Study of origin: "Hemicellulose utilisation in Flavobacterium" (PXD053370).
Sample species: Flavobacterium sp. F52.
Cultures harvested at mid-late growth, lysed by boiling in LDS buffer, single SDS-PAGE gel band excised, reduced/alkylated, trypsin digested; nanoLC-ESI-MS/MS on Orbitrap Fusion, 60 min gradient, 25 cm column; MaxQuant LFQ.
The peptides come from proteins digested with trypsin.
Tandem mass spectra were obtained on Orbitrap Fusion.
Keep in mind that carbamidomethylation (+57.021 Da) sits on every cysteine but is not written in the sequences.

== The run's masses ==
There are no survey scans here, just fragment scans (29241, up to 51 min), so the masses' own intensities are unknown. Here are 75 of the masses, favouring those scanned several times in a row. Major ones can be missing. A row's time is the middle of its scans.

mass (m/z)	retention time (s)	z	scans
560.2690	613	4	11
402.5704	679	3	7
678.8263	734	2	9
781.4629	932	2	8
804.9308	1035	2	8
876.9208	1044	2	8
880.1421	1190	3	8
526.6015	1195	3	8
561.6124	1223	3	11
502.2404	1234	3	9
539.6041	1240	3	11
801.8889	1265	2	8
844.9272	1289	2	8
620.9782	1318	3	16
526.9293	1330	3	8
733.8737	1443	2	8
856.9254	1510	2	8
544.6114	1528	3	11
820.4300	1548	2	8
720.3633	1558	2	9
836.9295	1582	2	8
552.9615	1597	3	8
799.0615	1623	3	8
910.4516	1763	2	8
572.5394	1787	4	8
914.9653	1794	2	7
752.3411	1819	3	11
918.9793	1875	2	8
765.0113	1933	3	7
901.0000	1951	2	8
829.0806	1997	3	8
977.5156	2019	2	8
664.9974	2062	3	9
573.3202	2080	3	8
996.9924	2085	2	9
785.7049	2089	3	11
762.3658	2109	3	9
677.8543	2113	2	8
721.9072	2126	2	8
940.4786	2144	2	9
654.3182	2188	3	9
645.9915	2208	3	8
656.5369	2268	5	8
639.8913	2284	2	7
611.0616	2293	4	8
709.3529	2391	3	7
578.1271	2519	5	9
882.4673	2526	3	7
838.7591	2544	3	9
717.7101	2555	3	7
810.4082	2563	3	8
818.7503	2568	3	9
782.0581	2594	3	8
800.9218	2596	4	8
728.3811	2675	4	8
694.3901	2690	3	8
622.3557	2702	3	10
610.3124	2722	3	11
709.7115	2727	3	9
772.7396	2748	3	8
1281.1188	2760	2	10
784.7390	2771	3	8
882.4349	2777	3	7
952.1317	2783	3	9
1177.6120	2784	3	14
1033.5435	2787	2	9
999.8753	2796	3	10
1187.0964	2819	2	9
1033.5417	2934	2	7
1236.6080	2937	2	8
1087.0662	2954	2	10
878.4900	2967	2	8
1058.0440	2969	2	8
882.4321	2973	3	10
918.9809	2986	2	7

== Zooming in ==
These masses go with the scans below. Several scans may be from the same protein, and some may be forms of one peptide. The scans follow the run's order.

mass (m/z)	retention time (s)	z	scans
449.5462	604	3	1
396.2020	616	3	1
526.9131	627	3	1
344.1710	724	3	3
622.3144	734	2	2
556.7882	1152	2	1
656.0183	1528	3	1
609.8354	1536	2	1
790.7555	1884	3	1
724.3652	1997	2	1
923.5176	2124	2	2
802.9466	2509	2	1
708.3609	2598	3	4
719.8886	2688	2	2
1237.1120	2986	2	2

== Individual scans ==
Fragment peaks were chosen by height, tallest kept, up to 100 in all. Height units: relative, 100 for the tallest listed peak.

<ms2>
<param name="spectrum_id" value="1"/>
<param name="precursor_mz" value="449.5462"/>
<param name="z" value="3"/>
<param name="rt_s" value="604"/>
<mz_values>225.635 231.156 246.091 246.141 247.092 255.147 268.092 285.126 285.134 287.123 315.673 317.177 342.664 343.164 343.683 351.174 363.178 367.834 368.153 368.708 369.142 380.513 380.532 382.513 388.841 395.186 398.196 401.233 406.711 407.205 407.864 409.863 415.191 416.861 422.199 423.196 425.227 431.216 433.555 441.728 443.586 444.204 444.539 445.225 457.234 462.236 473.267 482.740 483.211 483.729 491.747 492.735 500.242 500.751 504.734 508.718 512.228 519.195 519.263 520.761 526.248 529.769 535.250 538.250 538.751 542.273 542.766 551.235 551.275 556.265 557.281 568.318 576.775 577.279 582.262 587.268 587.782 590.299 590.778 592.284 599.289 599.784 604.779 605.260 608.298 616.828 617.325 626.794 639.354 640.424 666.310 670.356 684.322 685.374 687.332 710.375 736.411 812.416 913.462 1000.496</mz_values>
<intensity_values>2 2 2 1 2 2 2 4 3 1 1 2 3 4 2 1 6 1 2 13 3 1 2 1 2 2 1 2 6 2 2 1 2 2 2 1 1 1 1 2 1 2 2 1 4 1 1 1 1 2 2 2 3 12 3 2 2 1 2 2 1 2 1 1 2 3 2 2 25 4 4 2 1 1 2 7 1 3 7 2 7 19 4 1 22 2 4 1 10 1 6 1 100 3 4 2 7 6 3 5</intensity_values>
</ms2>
Peaks accounted for:
y3+	363.178
y4+	500.242
y5+	587.268
y6+	684.322
y6++	342.664
y7+	812.416
y7++	406.711
y8+	913.462
y8++	457.234
y9+	1000.496
y9++	500.751
y10++	551.275
y11++	608.298
b2+	246.091
b9++	492.735
y4-NH3+	483.211
y5-H2O++	285.134
y6-H2O+	666.310
y7-NH3++	398.196
y9-H2O++	491.747
y10-H2O++	542.273
y10-NH3++	542.766
y11-H2O++	599.289
y11-NH3++	599.784
b8-H2O++	415.191
b9-H2O++	483.729
Suggested sequence: MNTSTKPSHMGR
Chance of being right: 0.99

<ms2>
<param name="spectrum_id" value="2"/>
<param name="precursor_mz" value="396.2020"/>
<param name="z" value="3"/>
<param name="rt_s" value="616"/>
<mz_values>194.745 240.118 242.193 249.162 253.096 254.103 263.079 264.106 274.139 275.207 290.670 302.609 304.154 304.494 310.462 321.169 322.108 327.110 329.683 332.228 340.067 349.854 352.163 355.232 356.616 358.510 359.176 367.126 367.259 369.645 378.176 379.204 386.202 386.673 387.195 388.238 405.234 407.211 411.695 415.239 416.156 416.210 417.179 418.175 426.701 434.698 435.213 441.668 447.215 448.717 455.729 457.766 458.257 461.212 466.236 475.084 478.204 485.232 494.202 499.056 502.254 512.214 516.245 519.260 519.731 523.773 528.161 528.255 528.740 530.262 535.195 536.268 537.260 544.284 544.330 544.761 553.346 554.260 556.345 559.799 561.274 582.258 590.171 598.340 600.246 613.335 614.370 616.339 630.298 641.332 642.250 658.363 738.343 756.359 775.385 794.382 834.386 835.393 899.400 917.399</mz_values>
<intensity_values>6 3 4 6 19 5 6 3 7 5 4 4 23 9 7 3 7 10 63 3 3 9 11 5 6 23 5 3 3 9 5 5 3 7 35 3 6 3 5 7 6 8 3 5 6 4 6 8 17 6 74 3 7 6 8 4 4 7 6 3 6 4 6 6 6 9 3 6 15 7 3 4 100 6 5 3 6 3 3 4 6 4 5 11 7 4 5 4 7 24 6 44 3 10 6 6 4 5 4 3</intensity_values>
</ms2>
Peaks accounted for:
y5+	658.363
y5++	329.683
y6++	387.195
y7++	455.729
y7+++	304.154
y8++	537.260
y8+++	358.510
b6++	378.176
y3-NH3+	415.239
y4-NH3+	544.284
y5-NH3+	641.332
y5-NH3++	321.169
y6-NH3+	756.359
y7-NH3++	447.215
y8-H2O++	528.255
y8-NH3++	528.740
a2+	249.162
int YHD	416.156
Suggested sequence: IYHDPETRR
Chance of being right: 0.99

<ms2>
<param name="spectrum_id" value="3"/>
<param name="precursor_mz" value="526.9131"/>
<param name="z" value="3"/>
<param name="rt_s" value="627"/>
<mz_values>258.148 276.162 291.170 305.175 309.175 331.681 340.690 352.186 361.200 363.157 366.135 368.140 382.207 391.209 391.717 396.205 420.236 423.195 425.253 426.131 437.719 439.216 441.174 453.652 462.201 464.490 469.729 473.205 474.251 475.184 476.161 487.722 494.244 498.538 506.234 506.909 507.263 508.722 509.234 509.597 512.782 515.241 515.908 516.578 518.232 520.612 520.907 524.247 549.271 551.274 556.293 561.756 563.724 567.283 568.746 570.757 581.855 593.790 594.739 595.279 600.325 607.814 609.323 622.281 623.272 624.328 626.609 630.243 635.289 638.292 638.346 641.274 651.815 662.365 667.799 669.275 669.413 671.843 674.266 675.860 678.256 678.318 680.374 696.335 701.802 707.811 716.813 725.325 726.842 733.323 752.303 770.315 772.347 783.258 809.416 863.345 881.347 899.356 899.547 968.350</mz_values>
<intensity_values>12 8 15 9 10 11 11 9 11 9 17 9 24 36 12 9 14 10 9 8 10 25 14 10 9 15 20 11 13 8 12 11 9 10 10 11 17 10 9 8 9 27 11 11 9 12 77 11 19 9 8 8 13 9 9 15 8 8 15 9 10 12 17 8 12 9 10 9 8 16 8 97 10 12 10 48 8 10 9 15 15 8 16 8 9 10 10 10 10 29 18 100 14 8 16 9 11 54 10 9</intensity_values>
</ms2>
Peaks accounted for:
y3+	439.216
y5+	641.274
y6+	770.315
y7+	899.356
y11++	669.275
y12++	733.323
b5++	305.175
b6+	680.374
b6++	340.690
b7+	809.416
b8++	469.729
b10++	570.757
b12++	716.813
y2-H2O+	258.148
y5-H2O+	623.272
y6-H2O+	752.303
y7-H2O+	881.347
y7-H2O++	441.174
b6-H2O+	662.365
b6-H2O++	331.681
b7-H2O++	396.205
b9-H2O++	518.232
b10-H2O++	561.756
b12-H2O++	707.811
p-H2O+++	520.907
Suggested sequence: LKHETAEEDSYEK
Chance of being right: 0.99

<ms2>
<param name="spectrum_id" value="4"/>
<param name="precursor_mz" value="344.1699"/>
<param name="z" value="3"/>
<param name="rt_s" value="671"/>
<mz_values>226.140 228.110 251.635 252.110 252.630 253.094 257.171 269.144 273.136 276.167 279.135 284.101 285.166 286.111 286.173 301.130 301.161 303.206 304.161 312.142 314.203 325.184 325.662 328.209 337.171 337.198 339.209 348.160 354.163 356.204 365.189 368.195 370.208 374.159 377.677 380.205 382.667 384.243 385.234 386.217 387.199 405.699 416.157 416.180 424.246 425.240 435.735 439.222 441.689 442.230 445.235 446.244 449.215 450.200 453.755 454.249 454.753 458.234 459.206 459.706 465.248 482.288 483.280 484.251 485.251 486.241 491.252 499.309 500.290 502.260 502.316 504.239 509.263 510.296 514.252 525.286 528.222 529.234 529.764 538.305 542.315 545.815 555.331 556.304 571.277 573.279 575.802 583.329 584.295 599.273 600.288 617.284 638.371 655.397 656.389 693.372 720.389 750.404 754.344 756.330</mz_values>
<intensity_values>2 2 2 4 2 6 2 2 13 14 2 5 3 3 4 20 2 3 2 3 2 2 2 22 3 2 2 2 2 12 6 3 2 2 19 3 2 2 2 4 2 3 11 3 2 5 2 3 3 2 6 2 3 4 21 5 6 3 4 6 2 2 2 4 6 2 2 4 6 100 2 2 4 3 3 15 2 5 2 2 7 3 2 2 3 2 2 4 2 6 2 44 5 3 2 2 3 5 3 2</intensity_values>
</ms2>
Compared with scan 2, the neutral mass is about 156.10 Da lighter. Shifted by that mass, divided by the ion's charge: that scan's y5+ to 502.260 (y4+ here), y5++ to 251.635 (y4++ here), y7++ to 377.677 (y6++ here), y8++ to 459.206 (y7++ here).
Peaks accounted for:
y2+	276.167
y4+	502.260
y4++	251.635
y5+	617.284
y6+	754.344
y6++	377.677
y7++	459.206
b4+	529.234
y3-H2O+	387.199
y4-H2O+	484.251
y5-H2O+	599.273
y7-H2O++	450.200
a3+	386.217
int YHD	416.157
Suggested sequence: IYHDPETR
Chance of being right: 0.99

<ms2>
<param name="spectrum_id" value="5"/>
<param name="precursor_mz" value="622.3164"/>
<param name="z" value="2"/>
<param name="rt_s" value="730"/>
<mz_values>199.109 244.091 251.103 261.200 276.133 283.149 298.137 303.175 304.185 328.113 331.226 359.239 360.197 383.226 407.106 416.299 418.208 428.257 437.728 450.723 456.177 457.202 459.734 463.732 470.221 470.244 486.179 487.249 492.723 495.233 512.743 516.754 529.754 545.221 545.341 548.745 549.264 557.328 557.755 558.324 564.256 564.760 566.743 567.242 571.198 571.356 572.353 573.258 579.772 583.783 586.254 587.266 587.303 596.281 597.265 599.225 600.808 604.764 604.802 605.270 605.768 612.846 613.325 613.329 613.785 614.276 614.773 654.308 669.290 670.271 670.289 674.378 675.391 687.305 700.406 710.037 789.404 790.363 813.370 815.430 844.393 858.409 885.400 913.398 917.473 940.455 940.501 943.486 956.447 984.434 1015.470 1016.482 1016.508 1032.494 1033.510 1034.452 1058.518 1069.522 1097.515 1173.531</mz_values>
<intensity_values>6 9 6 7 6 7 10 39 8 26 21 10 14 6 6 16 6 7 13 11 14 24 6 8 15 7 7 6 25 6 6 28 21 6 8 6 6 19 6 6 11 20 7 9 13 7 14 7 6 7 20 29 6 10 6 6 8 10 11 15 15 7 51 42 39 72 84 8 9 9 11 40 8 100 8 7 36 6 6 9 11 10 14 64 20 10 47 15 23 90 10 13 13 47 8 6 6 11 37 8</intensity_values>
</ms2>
Peaks accounted for:
y5+	557.328
b5+	586.254
b6+	687.305
b8+	913.398
b8++	457.202
b9+	984.434
b9++	492.723
b10+	1097.515
b10++	549.264
b6-H2O+	669.290
b6-NH3+	670.271
a8+	885.400
a10+	1069.522
int PEA	298.137
Suggested sequence: ANRDETPEAIK
Chance of being right: 0.98

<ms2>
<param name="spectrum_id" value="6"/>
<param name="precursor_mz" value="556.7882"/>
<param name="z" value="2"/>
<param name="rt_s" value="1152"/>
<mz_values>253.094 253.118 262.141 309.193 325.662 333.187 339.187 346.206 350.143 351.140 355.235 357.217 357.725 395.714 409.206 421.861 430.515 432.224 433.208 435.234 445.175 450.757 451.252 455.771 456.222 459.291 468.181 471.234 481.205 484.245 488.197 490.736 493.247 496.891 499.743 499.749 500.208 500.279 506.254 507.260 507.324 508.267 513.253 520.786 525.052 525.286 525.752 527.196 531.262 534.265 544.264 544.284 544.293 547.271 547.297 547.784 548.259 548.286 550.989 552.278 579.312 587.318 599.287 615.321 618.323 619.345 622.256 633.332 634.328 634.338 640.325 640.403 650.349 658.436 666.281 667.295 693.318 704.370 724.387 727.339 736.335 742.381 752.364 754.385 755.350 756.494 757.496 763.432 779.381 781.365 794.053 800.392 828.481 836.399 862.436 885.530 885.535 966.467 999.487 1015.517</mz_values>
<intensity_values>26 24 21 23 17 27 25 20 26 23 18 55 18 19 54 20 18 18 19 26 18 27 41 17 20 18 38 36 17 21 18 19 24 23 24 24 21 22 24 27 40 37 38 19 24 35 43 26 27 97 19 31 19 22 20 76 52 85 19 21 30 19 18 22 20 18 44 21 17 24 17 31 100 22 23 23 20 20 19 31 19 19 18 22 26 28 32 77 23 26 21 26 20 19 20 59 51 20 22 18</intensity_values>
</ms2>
Peaks accounted for:
y2+	262.141
y3+	409.206
y5+	579.312
y6+	650.349
y7+	763.432
y9+	1015.517
y9++	508.267
b3+	350.143
b5+	534.265
b6+	633.332
b7+	704.370
b9+	966.467
y9-NH3++	499.749
b6-H2O+	615.321
p-H2O++	547.784
int LAVA	355.235
int VAFD	433.208
p-H2O++ isotope	548.286
Suggested sequence: PDHLAVAFDK
Chance of being right: 0.99

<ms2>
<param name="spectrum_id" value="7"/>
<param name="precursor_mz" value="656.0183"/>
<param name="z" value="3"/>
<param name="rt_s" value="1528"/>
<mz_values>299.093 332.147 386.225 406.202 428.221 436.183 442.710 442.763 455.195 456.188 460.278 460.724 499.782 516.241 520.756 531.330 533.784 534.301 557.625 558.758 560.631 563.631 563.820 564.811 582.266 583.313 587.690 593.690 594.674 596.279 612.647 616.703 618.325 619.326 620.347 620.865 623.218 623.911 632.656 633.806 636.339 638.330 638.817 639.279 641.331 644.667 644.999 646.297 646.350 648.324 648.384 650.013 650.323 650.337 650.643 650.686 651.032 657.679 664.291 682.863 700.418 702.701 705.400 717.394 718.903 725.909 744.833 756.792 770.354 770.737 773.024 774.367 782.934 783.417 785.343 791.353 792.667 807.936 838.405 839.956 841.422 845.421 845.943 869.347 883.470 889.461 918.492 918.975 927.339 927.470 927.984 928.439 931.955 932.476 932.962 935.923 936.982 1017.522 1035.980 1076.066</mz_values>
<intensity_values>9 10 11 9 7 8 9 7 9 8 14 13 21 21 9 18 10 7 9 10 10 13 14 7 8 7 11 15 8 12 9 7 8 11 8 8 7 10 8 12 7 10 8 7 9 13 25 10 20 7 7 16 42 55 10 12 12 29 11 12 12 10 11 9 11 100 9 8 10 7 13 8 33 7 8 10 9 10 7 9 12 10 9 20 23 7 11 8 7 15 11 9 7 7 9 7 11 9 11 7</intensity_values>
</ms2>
Peaks accounted for:
y6++	386.225
y7++	442.763
y8++	499.782
y9++	563.820
y12++	725.909
y13++	782.934
y14++	839.956
y15++	883.470
y16+++	618.325
b5+	516.241
y12-NH3++	717.394
b6-NH3+	596.279
p-H2O+++	650.013
p-NH3+++	650.337
Suggested sequence: LSSNNPNLQNIPIRTER
Chance of being right: 0.99

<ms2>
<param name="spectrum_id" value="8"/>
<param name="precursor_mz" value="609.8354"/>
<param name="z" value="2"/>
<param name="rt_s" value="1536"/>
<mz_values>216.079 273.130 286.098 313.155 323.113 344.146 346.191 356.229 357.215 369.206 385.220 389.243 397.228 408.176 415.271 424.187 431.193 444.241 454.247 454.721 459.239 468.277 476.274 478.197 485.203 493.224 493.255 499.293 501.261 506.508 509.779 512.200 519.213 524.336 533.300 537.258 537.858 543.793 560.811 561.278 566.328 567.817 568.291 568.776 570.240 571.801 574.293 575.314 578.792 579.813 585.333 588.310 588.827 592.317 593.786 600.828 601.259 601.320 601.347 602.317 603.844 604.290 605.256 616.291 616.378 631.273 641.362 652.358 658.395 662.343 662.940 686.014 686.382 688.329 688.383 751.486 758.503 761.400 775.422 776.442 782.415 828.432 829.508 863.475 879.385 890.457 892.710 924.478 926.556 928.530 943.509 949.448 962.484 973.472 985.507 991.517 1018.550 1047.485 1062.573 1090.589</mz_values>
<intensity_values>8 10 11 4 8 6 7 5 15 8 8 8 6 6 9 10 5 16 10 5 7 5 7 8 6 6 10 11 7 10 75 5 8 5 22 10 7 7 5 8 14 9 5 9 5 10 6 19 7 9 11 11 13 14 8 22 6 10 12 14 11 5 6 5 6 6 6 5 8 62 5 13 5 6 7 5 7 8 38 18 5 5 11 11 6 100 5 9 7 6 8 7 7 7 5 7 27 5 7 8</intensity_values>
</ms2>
Peaks accounted for:
y4+	476.274
y5+	533.300
y6+	662.343
y7+	775.422
y8+	890.457
y9+	1018.550
y9++	509.779
y10++	566.328
b4+	444.241
b6+	686.382
b9+	943.509
y9-NH3++	501.261
p-H2O++	600.828
p-NH3++	601.320
int LKD	357.215
Suggested sequence: SLKDIEGSLTR
Chance of being right: 0.99

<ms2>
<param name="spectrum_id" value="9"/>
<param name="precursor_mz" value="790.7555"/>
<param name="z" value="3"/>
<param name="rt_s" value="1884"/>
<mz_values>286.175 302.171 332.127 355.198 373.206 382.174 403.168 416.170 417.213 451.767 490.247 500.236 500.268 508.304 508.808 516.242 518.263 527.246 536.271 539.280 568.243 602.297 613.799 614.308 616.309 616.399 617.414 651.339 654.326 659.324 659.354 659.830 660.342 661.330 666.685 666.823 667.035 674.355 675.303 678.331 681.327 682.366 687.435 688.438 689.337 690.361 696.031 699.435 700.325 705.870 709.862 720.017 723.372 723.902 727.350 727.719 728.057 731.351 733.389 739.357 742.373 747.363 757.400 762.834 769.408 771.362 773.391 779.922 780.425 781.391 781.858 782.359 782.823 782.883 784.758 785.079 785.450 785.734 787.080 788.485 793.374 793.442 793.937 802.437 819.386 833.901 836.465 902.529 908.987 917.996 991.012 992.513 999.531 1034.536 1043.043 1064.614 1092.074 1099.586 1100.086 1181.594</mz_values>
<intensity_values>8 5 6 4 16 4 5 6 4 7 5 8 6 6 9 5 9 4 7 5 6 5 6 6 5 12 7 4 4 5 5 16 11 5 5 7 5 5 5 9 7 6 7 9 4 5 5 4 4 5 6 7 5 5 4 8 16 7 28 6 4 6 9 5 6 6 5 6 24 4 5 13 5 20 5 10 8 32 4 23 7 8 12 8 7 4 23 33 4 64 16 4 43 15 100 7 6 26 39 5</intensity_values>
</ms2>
Peaks accounted for:
y5+	616.399
y6+	687.435
y7+	788.485
y8+	902.529
y8++	451.767
y9++	508.304
y14++	779.922
y15++	836.465
y16++	917.996
y17++	999.531
y18++	1043.043
y19++	1099.586
y19+++	733.389
b3+	286.175
b4+	373.206
b5+	536.271
b11++	613.799
b12++	678.331
y16-H2O++	908.987
y17-NH3++	991.012
y18-NH3++	1034.536
b4-H2O+	355.198
b5-H2O+	518.263
b6-H2O+	681.327
b14-H2O++	782.883
b15-NH3++	833.901
p-H2O+++	784.758
p-NH3+++	785.079
int ISYY	527.246
y19++ isotope	1100.086
Suggested sequence: TAISYYLNKGDEINTAEIVKK
Chance of being right: 0.99

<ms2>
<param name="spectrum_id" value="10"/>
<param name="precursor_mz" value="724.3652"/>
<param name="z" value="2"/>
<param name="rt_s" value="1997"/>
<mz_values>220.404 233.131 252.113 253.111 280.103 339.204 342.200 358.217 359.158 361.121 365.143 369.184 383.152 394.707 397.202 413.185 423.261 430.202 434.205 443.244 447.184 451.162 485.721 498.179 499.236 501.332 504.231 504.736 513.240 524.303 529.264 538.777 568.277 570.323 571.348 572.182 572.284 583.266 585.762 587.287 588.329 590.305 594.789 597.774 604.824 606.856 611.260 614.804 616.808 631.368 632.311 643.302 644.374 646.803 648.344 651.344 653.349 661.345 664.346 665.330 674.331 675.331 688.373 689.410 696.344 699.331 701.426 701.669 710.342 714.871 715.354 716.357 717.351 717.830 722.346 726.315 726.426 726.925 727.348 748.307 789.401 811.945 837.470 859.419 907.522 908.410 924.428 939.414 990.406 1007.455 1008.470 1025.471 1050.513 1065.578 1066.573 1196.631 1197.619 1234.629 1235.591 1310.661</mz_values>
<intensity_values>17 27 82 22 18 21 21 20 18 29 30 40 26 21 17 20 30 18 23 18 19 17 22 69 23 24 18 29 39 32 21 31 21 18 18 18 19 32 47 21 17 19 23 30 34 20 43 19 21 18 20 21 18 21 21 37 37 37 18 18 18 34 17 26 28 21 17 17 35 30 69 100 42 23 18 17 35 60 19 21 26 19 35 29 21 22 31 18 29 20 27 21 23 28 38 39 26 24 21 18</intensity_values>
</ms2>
Peaks accounted for:
y3+	423.261
y4+	524.303
y5+	653.349
y7+	837.470
y9+	1065.578
y10+	1196.631
y11+	1310.661
b2+	252.113
b3+	383.152
b4+	498.179
b5+	611.260
b8+	924.428
b9+	1025.471
b9++	513.240
y10-NH3++	590.305
b3-H2O+	365.143
b9-H2O+	1007.455
b9-H2O++	504.231
b9-NH3++	504.736
b10-H2O++	585.762
a5+	583.266
p-H2O++	715.354
int DIL	342.200
int NMD	361.121
Suggested sequence: HNMDILAETYLK
Chance of being right: 0.99

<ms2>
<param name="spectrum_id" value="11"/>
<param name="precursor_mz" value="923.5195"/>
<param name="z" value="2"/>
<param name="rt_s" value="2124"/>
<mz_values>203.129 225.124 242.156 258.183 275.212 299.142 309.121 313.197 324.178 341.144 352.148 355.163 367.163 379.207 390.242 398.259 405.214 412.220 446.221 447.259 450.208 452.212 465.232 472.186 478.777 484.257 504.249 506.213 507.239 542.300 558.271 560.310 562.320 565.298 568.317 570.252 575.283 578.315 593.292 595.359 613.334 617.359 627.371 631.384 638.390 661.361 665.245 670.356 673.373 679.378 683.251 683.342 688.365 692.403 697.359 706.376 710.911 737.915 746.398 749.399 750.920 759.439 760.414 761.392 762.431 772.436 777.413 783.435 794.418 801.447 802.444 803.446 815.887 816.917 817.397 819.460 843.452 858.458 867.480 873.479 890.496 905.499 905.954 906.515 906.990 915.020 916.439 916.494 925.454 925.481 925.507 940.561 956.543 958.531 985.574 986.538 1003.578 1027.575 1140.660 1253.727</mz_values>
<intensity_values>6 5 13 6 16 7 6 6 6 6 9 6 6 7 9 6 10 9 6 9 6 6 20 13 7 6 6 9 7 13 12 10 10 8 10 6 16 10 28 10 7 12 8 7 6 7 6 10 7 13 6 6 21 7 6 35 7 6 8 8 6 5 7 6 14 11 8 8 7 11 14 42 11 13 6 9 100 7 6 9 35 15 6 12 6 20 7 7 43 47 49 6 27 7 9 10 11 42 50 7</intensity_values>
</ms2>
Peaks accounted for:
y2+	275.212
y3+	390.242
y5+	617.359
y6+	746.398
y7+	843.452
y8+	956.543
y8++	478.777
y9+	1027.575
y10+	1140.660
y11+	1253.727
y11++	627.371
y13++	759.439
b5+	593.292
b6+	706.376
b7+	819.460
b8+	890.496
b9+	1003.578
y2-NH3+	258.183
y10-NH3++	562.320
y13-NH3++	750.920
y15-NH3++	858.458
b2-NH3+	225.124
b4-H2O+	412.220
b5-H2O+	575.283
b6-H2O+	688.365
b7-H2O+	801.447
b7-NH3+	802.444
b8-NH3+	873.479
b9-H2O+	985.574
b9-NH3+	986.538
a5+	565.298
p-NH3++	915.020
int STY	352.148
int PEQ	355.163
int STYI	465.232
Suggested sequence: LQSTYILALPEQVDKK
Chance of being right: 0.99

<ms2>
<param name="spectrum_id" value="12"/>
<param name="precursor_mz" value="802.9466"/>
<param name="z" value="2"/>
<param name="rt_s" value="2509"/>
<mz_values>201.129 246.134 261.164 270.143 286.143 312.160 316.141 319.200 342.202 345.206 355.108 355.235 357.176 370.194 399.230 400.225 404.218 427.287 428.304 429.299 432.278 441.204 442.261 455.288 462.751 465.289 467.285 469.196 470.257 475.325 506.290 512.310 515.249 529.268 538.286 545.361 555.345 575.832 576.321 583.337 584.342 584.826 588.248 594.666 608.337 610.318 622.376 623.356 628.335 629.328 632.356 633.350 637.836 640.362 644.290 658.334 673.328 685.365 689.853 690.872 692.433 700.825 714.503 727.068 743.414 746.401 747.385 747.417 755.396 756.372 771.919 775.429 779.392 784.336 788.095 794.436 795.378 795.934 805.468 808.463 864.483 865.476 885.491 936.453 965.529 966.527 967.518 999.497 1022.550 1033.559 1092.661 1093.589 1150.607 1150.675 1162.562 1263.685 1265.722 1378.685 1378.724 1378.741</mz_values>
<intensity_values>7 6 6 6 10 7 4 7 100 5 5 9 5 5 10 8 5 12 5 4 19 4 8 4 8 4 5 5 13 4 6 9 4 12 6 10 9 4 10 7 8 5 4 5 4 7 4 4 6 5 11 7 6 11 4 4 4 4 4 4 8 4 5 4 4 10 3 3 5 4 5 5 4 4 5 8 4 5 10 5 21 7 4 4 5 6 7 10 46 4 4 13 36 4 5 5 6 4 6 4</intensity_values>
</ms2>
Peaks accounted for:
y3+	319.200
y4+	432.278
y5+	545.361
y6+	692.433
y8+	864.483
y9+	965.529
y10+	1022.550
y11+	1093.589
y12+	1150.607
y13+	1263.685
y13++	632.356
y14+	1378.724
y14++	689.853
y15++	746.401
b3+	342.202
b4+	455.288
b5+	512.310
b6+	583.337
b7+	640.362
y11-H2O++	538.286
y13-H2O++	623.356
a4+	427.287
a6+	555.345
p-NH3++	794.436
int DIGA	357.176
y9+ isotope	966.527
Suggested sequence: ILDIGAGTGDFLLTAK
Chance of being right: 0.85
Other contenders: LLDIGAGTGDFLLTAK (prob. 0.15)

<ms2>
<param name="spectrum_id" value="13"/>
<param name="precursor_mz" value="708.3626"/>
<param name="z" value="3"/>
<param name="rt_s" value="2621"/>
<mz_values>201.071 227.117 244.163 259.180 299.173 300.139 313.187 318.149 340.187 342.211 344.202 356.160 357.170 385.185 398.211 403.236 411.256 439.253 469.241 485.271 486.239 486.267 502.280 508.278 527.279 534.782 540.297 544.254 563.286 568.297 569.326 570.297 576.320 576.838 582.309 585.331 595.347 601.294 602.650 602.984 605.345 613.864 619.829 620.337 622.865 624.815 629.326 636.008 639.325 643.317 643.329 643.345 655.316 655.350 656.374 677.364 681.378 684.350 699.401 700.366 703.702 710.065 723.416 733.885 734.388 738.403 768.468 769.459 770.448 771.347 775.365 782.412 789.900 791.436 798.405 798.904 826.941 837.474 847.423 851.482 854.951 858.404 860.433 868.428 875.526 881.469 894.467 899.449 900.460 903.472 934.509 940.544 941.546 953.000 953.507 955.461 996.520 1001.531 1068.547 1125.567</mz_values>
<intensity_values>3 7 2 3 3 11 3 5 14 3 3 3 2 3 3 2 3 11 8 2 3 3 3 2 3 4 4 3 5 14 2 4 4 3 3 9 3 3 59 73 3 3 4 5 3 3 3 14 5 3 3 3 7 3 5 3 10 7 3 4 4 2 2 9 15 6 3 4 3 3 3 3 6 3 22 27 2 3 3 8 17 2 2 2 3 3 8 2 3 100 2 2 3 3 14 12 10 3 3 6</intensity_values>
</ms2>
Peaks accounted for:
y2+	227.117
y3+	356.160
y4+	469.241
y5+	655.316
y8+	955.461
y9+	1068.547
y9++	534.782
y10+	1125.567
y10++	563.286
y11++	619.829
y12++	684.350
y13++	733.885
y14++	798.405
y15++	854.951
y16++	903.472
y16+++	602.650
y17++	953.000
y18++	996.520
b3+	318.149
y14-NH3++	789.900
y16-H2O++	894.467
b2-H2O+	201.071
b3-H2O+	300.139
b6-H2O+	639.325
int PLE	340.187
int VPLE	439.253
int PLEVE	568.297
int PLEVEL	681.378
y16+++ isotope	602.984
y13++ isotope	734.388
y14++ isotope	798.904
Suggested sequence: MSVPLEVELGLGKDWLEAH
Chance of being right: 0.99
Further peaks fit a co-eluting peptide: AMEIGADAVLVNTAIAVAGNPK, charge 3, m/z 709.05; its peaks: y2+ 244.163, y5+ 486.267, y6+ 585.331, y7+ 656.374, y8+ 769.459, b9+ 858.404, y10+ 941.546

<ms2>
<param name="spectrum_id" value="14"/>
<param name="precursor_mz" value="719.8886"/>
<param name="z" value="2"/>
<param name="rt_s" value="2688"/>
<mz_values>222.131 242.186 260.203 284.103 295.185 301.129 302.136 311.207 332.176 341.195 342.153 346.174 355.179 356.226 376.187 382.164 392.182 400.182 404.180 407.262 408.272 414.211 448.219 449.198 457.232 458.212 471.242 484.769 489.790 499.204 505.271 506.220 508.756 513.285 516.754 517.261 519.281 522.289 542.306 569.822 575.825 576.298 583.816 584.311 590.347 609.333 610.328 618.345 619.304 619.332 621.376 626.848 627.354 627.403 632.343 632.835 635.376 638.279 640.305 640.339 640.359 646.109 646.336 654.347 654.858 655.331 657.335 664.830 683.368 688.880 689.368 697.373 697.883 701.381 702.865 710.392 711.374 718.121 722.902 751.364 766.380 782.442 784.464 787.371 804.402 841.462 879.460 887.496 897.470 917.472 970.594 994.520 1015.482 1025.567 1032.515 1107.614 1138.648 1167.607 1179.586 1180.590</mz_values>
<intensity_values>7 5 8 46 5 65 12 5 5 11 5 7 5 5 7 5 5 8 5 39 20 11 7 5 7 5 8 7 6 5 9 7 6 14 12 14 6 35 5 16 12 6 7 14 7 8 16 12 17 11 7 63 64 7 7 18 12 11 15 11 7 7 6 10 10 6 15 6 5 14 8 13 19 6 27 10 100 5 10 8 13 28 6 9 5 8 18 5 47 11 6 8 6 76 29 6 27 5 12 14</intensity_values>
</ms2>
Peaks accounted for:
y3+	407.262
y4+	522.289
y5+	635.376
y6+	782.442
y7+	897.470
y8+	1025.567
y8++	513.285
y9+	1138.648
y9++	569.822
y10++	626.848
b2+	301.129
b3+	414.211
b4+	542.306
b5+	657.335
b6+	804.402
b7+	917.472
b8+	1032.515
b8++	516.754
b9+	1179.586
y2-H2O+	242.186
y4-NH3+	505.271
y5-NH3+	618.345
y7-H2O+	879.460
b2-NH3+	284.103
b5-NH3+	640.305
b6-NH3+	787.371
b8-NH3+	1015.482
p-NH3++	711.374
int NIK	356.226
int DFI	376.187
y10++ isotope	627.354
b9+ isotope	1180.590
Suggested sequence: WNIKDFIDFIK
Chance of being right: 0.99

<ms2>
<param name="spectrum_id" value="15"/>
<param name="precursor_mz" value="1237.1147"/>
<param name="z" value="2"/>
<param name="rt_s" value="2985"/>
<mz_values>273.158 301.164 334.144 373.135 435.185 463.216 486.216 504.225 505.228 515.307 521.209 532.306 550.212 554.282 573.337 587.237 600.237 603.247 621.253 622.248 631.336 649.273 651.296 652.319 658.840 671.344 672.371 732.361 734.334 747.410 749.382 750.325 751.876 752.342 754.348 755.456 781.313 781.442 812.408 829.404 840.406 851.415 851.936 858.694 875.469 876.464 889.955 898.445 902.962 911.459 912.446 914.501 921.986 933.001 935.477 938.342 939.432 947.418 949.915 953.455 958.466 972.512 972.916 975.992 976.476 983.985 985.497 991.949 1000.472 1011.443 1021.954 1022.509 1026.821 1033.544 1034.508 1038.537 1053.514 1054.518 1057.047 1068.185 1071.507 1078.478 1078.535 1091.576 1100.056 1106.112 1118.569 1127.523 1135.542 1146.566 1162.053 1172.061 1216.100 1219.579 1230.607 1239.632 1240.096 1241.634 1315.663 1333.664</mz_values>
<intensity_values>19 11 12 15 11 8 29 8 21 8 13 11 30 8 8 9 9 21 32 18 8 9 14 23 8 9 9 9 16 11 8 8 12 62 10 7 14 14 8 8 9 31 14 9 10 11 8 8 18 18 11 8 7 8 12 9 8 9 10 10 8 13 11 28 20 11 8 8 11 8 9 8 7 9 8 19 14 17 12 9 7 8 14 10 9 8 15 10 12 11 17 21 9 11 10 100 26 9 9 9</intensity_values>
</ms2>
Peaks accounted for: none made
Suggested sequence: no reliable match

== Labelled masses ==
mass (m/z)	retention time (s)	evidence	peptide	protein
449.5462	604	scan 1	MNTSTKPSHMGR	-
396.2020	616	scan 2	IYHDPETRR	Putative permease (A0A444VUR6)
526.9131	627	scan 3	LKHETAEEDSYEK	-
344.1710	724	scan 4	IYHDPETR	Putative permease (A0A444VUR6)
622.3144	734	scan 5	ANRDETPEAIK	polA
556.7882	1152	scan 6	PDHLAVAFDK	polA
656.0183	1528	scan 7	LSSNNPNLQNIPIRTER	polA
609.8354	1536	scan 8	SLKDIEGSLTR	-
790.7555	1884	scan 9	TAISYYLNKGDEINTAEIVKK	ddl
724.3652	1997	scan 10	HNMDILAETYLK	polA
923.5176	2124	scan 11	LQSTYILALPEQVDKK	polA
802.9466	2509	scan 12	ILDIGAGTGDFLLTAK	Ubiquinone biosynthesis O-methyltransferase (A0AAC9GHW6)
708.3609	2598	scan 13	MSVPLEVELGLGKDWLEAH	a variant or close relative of polA
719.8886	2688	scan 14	WNIKDFIDFIK	Putative permease (A0A444VUR6)
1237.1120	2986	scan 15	unlabelled	-

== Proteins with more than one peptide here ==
- Scans 2, 4 and 14: 3 peptides of Putative permease (NU08_3796, A0A444VUR6, Flavobacterium anhuiense). These scans cover residues 787-797 and 943-951 of its 1092 residues.
- Scans 5, 6, 7, 10, 11 and 13: 6 peptides of DNA polymerase I (polA, A0AAC9CZX7, Flavobacterium anhuiense) or of its close relatives.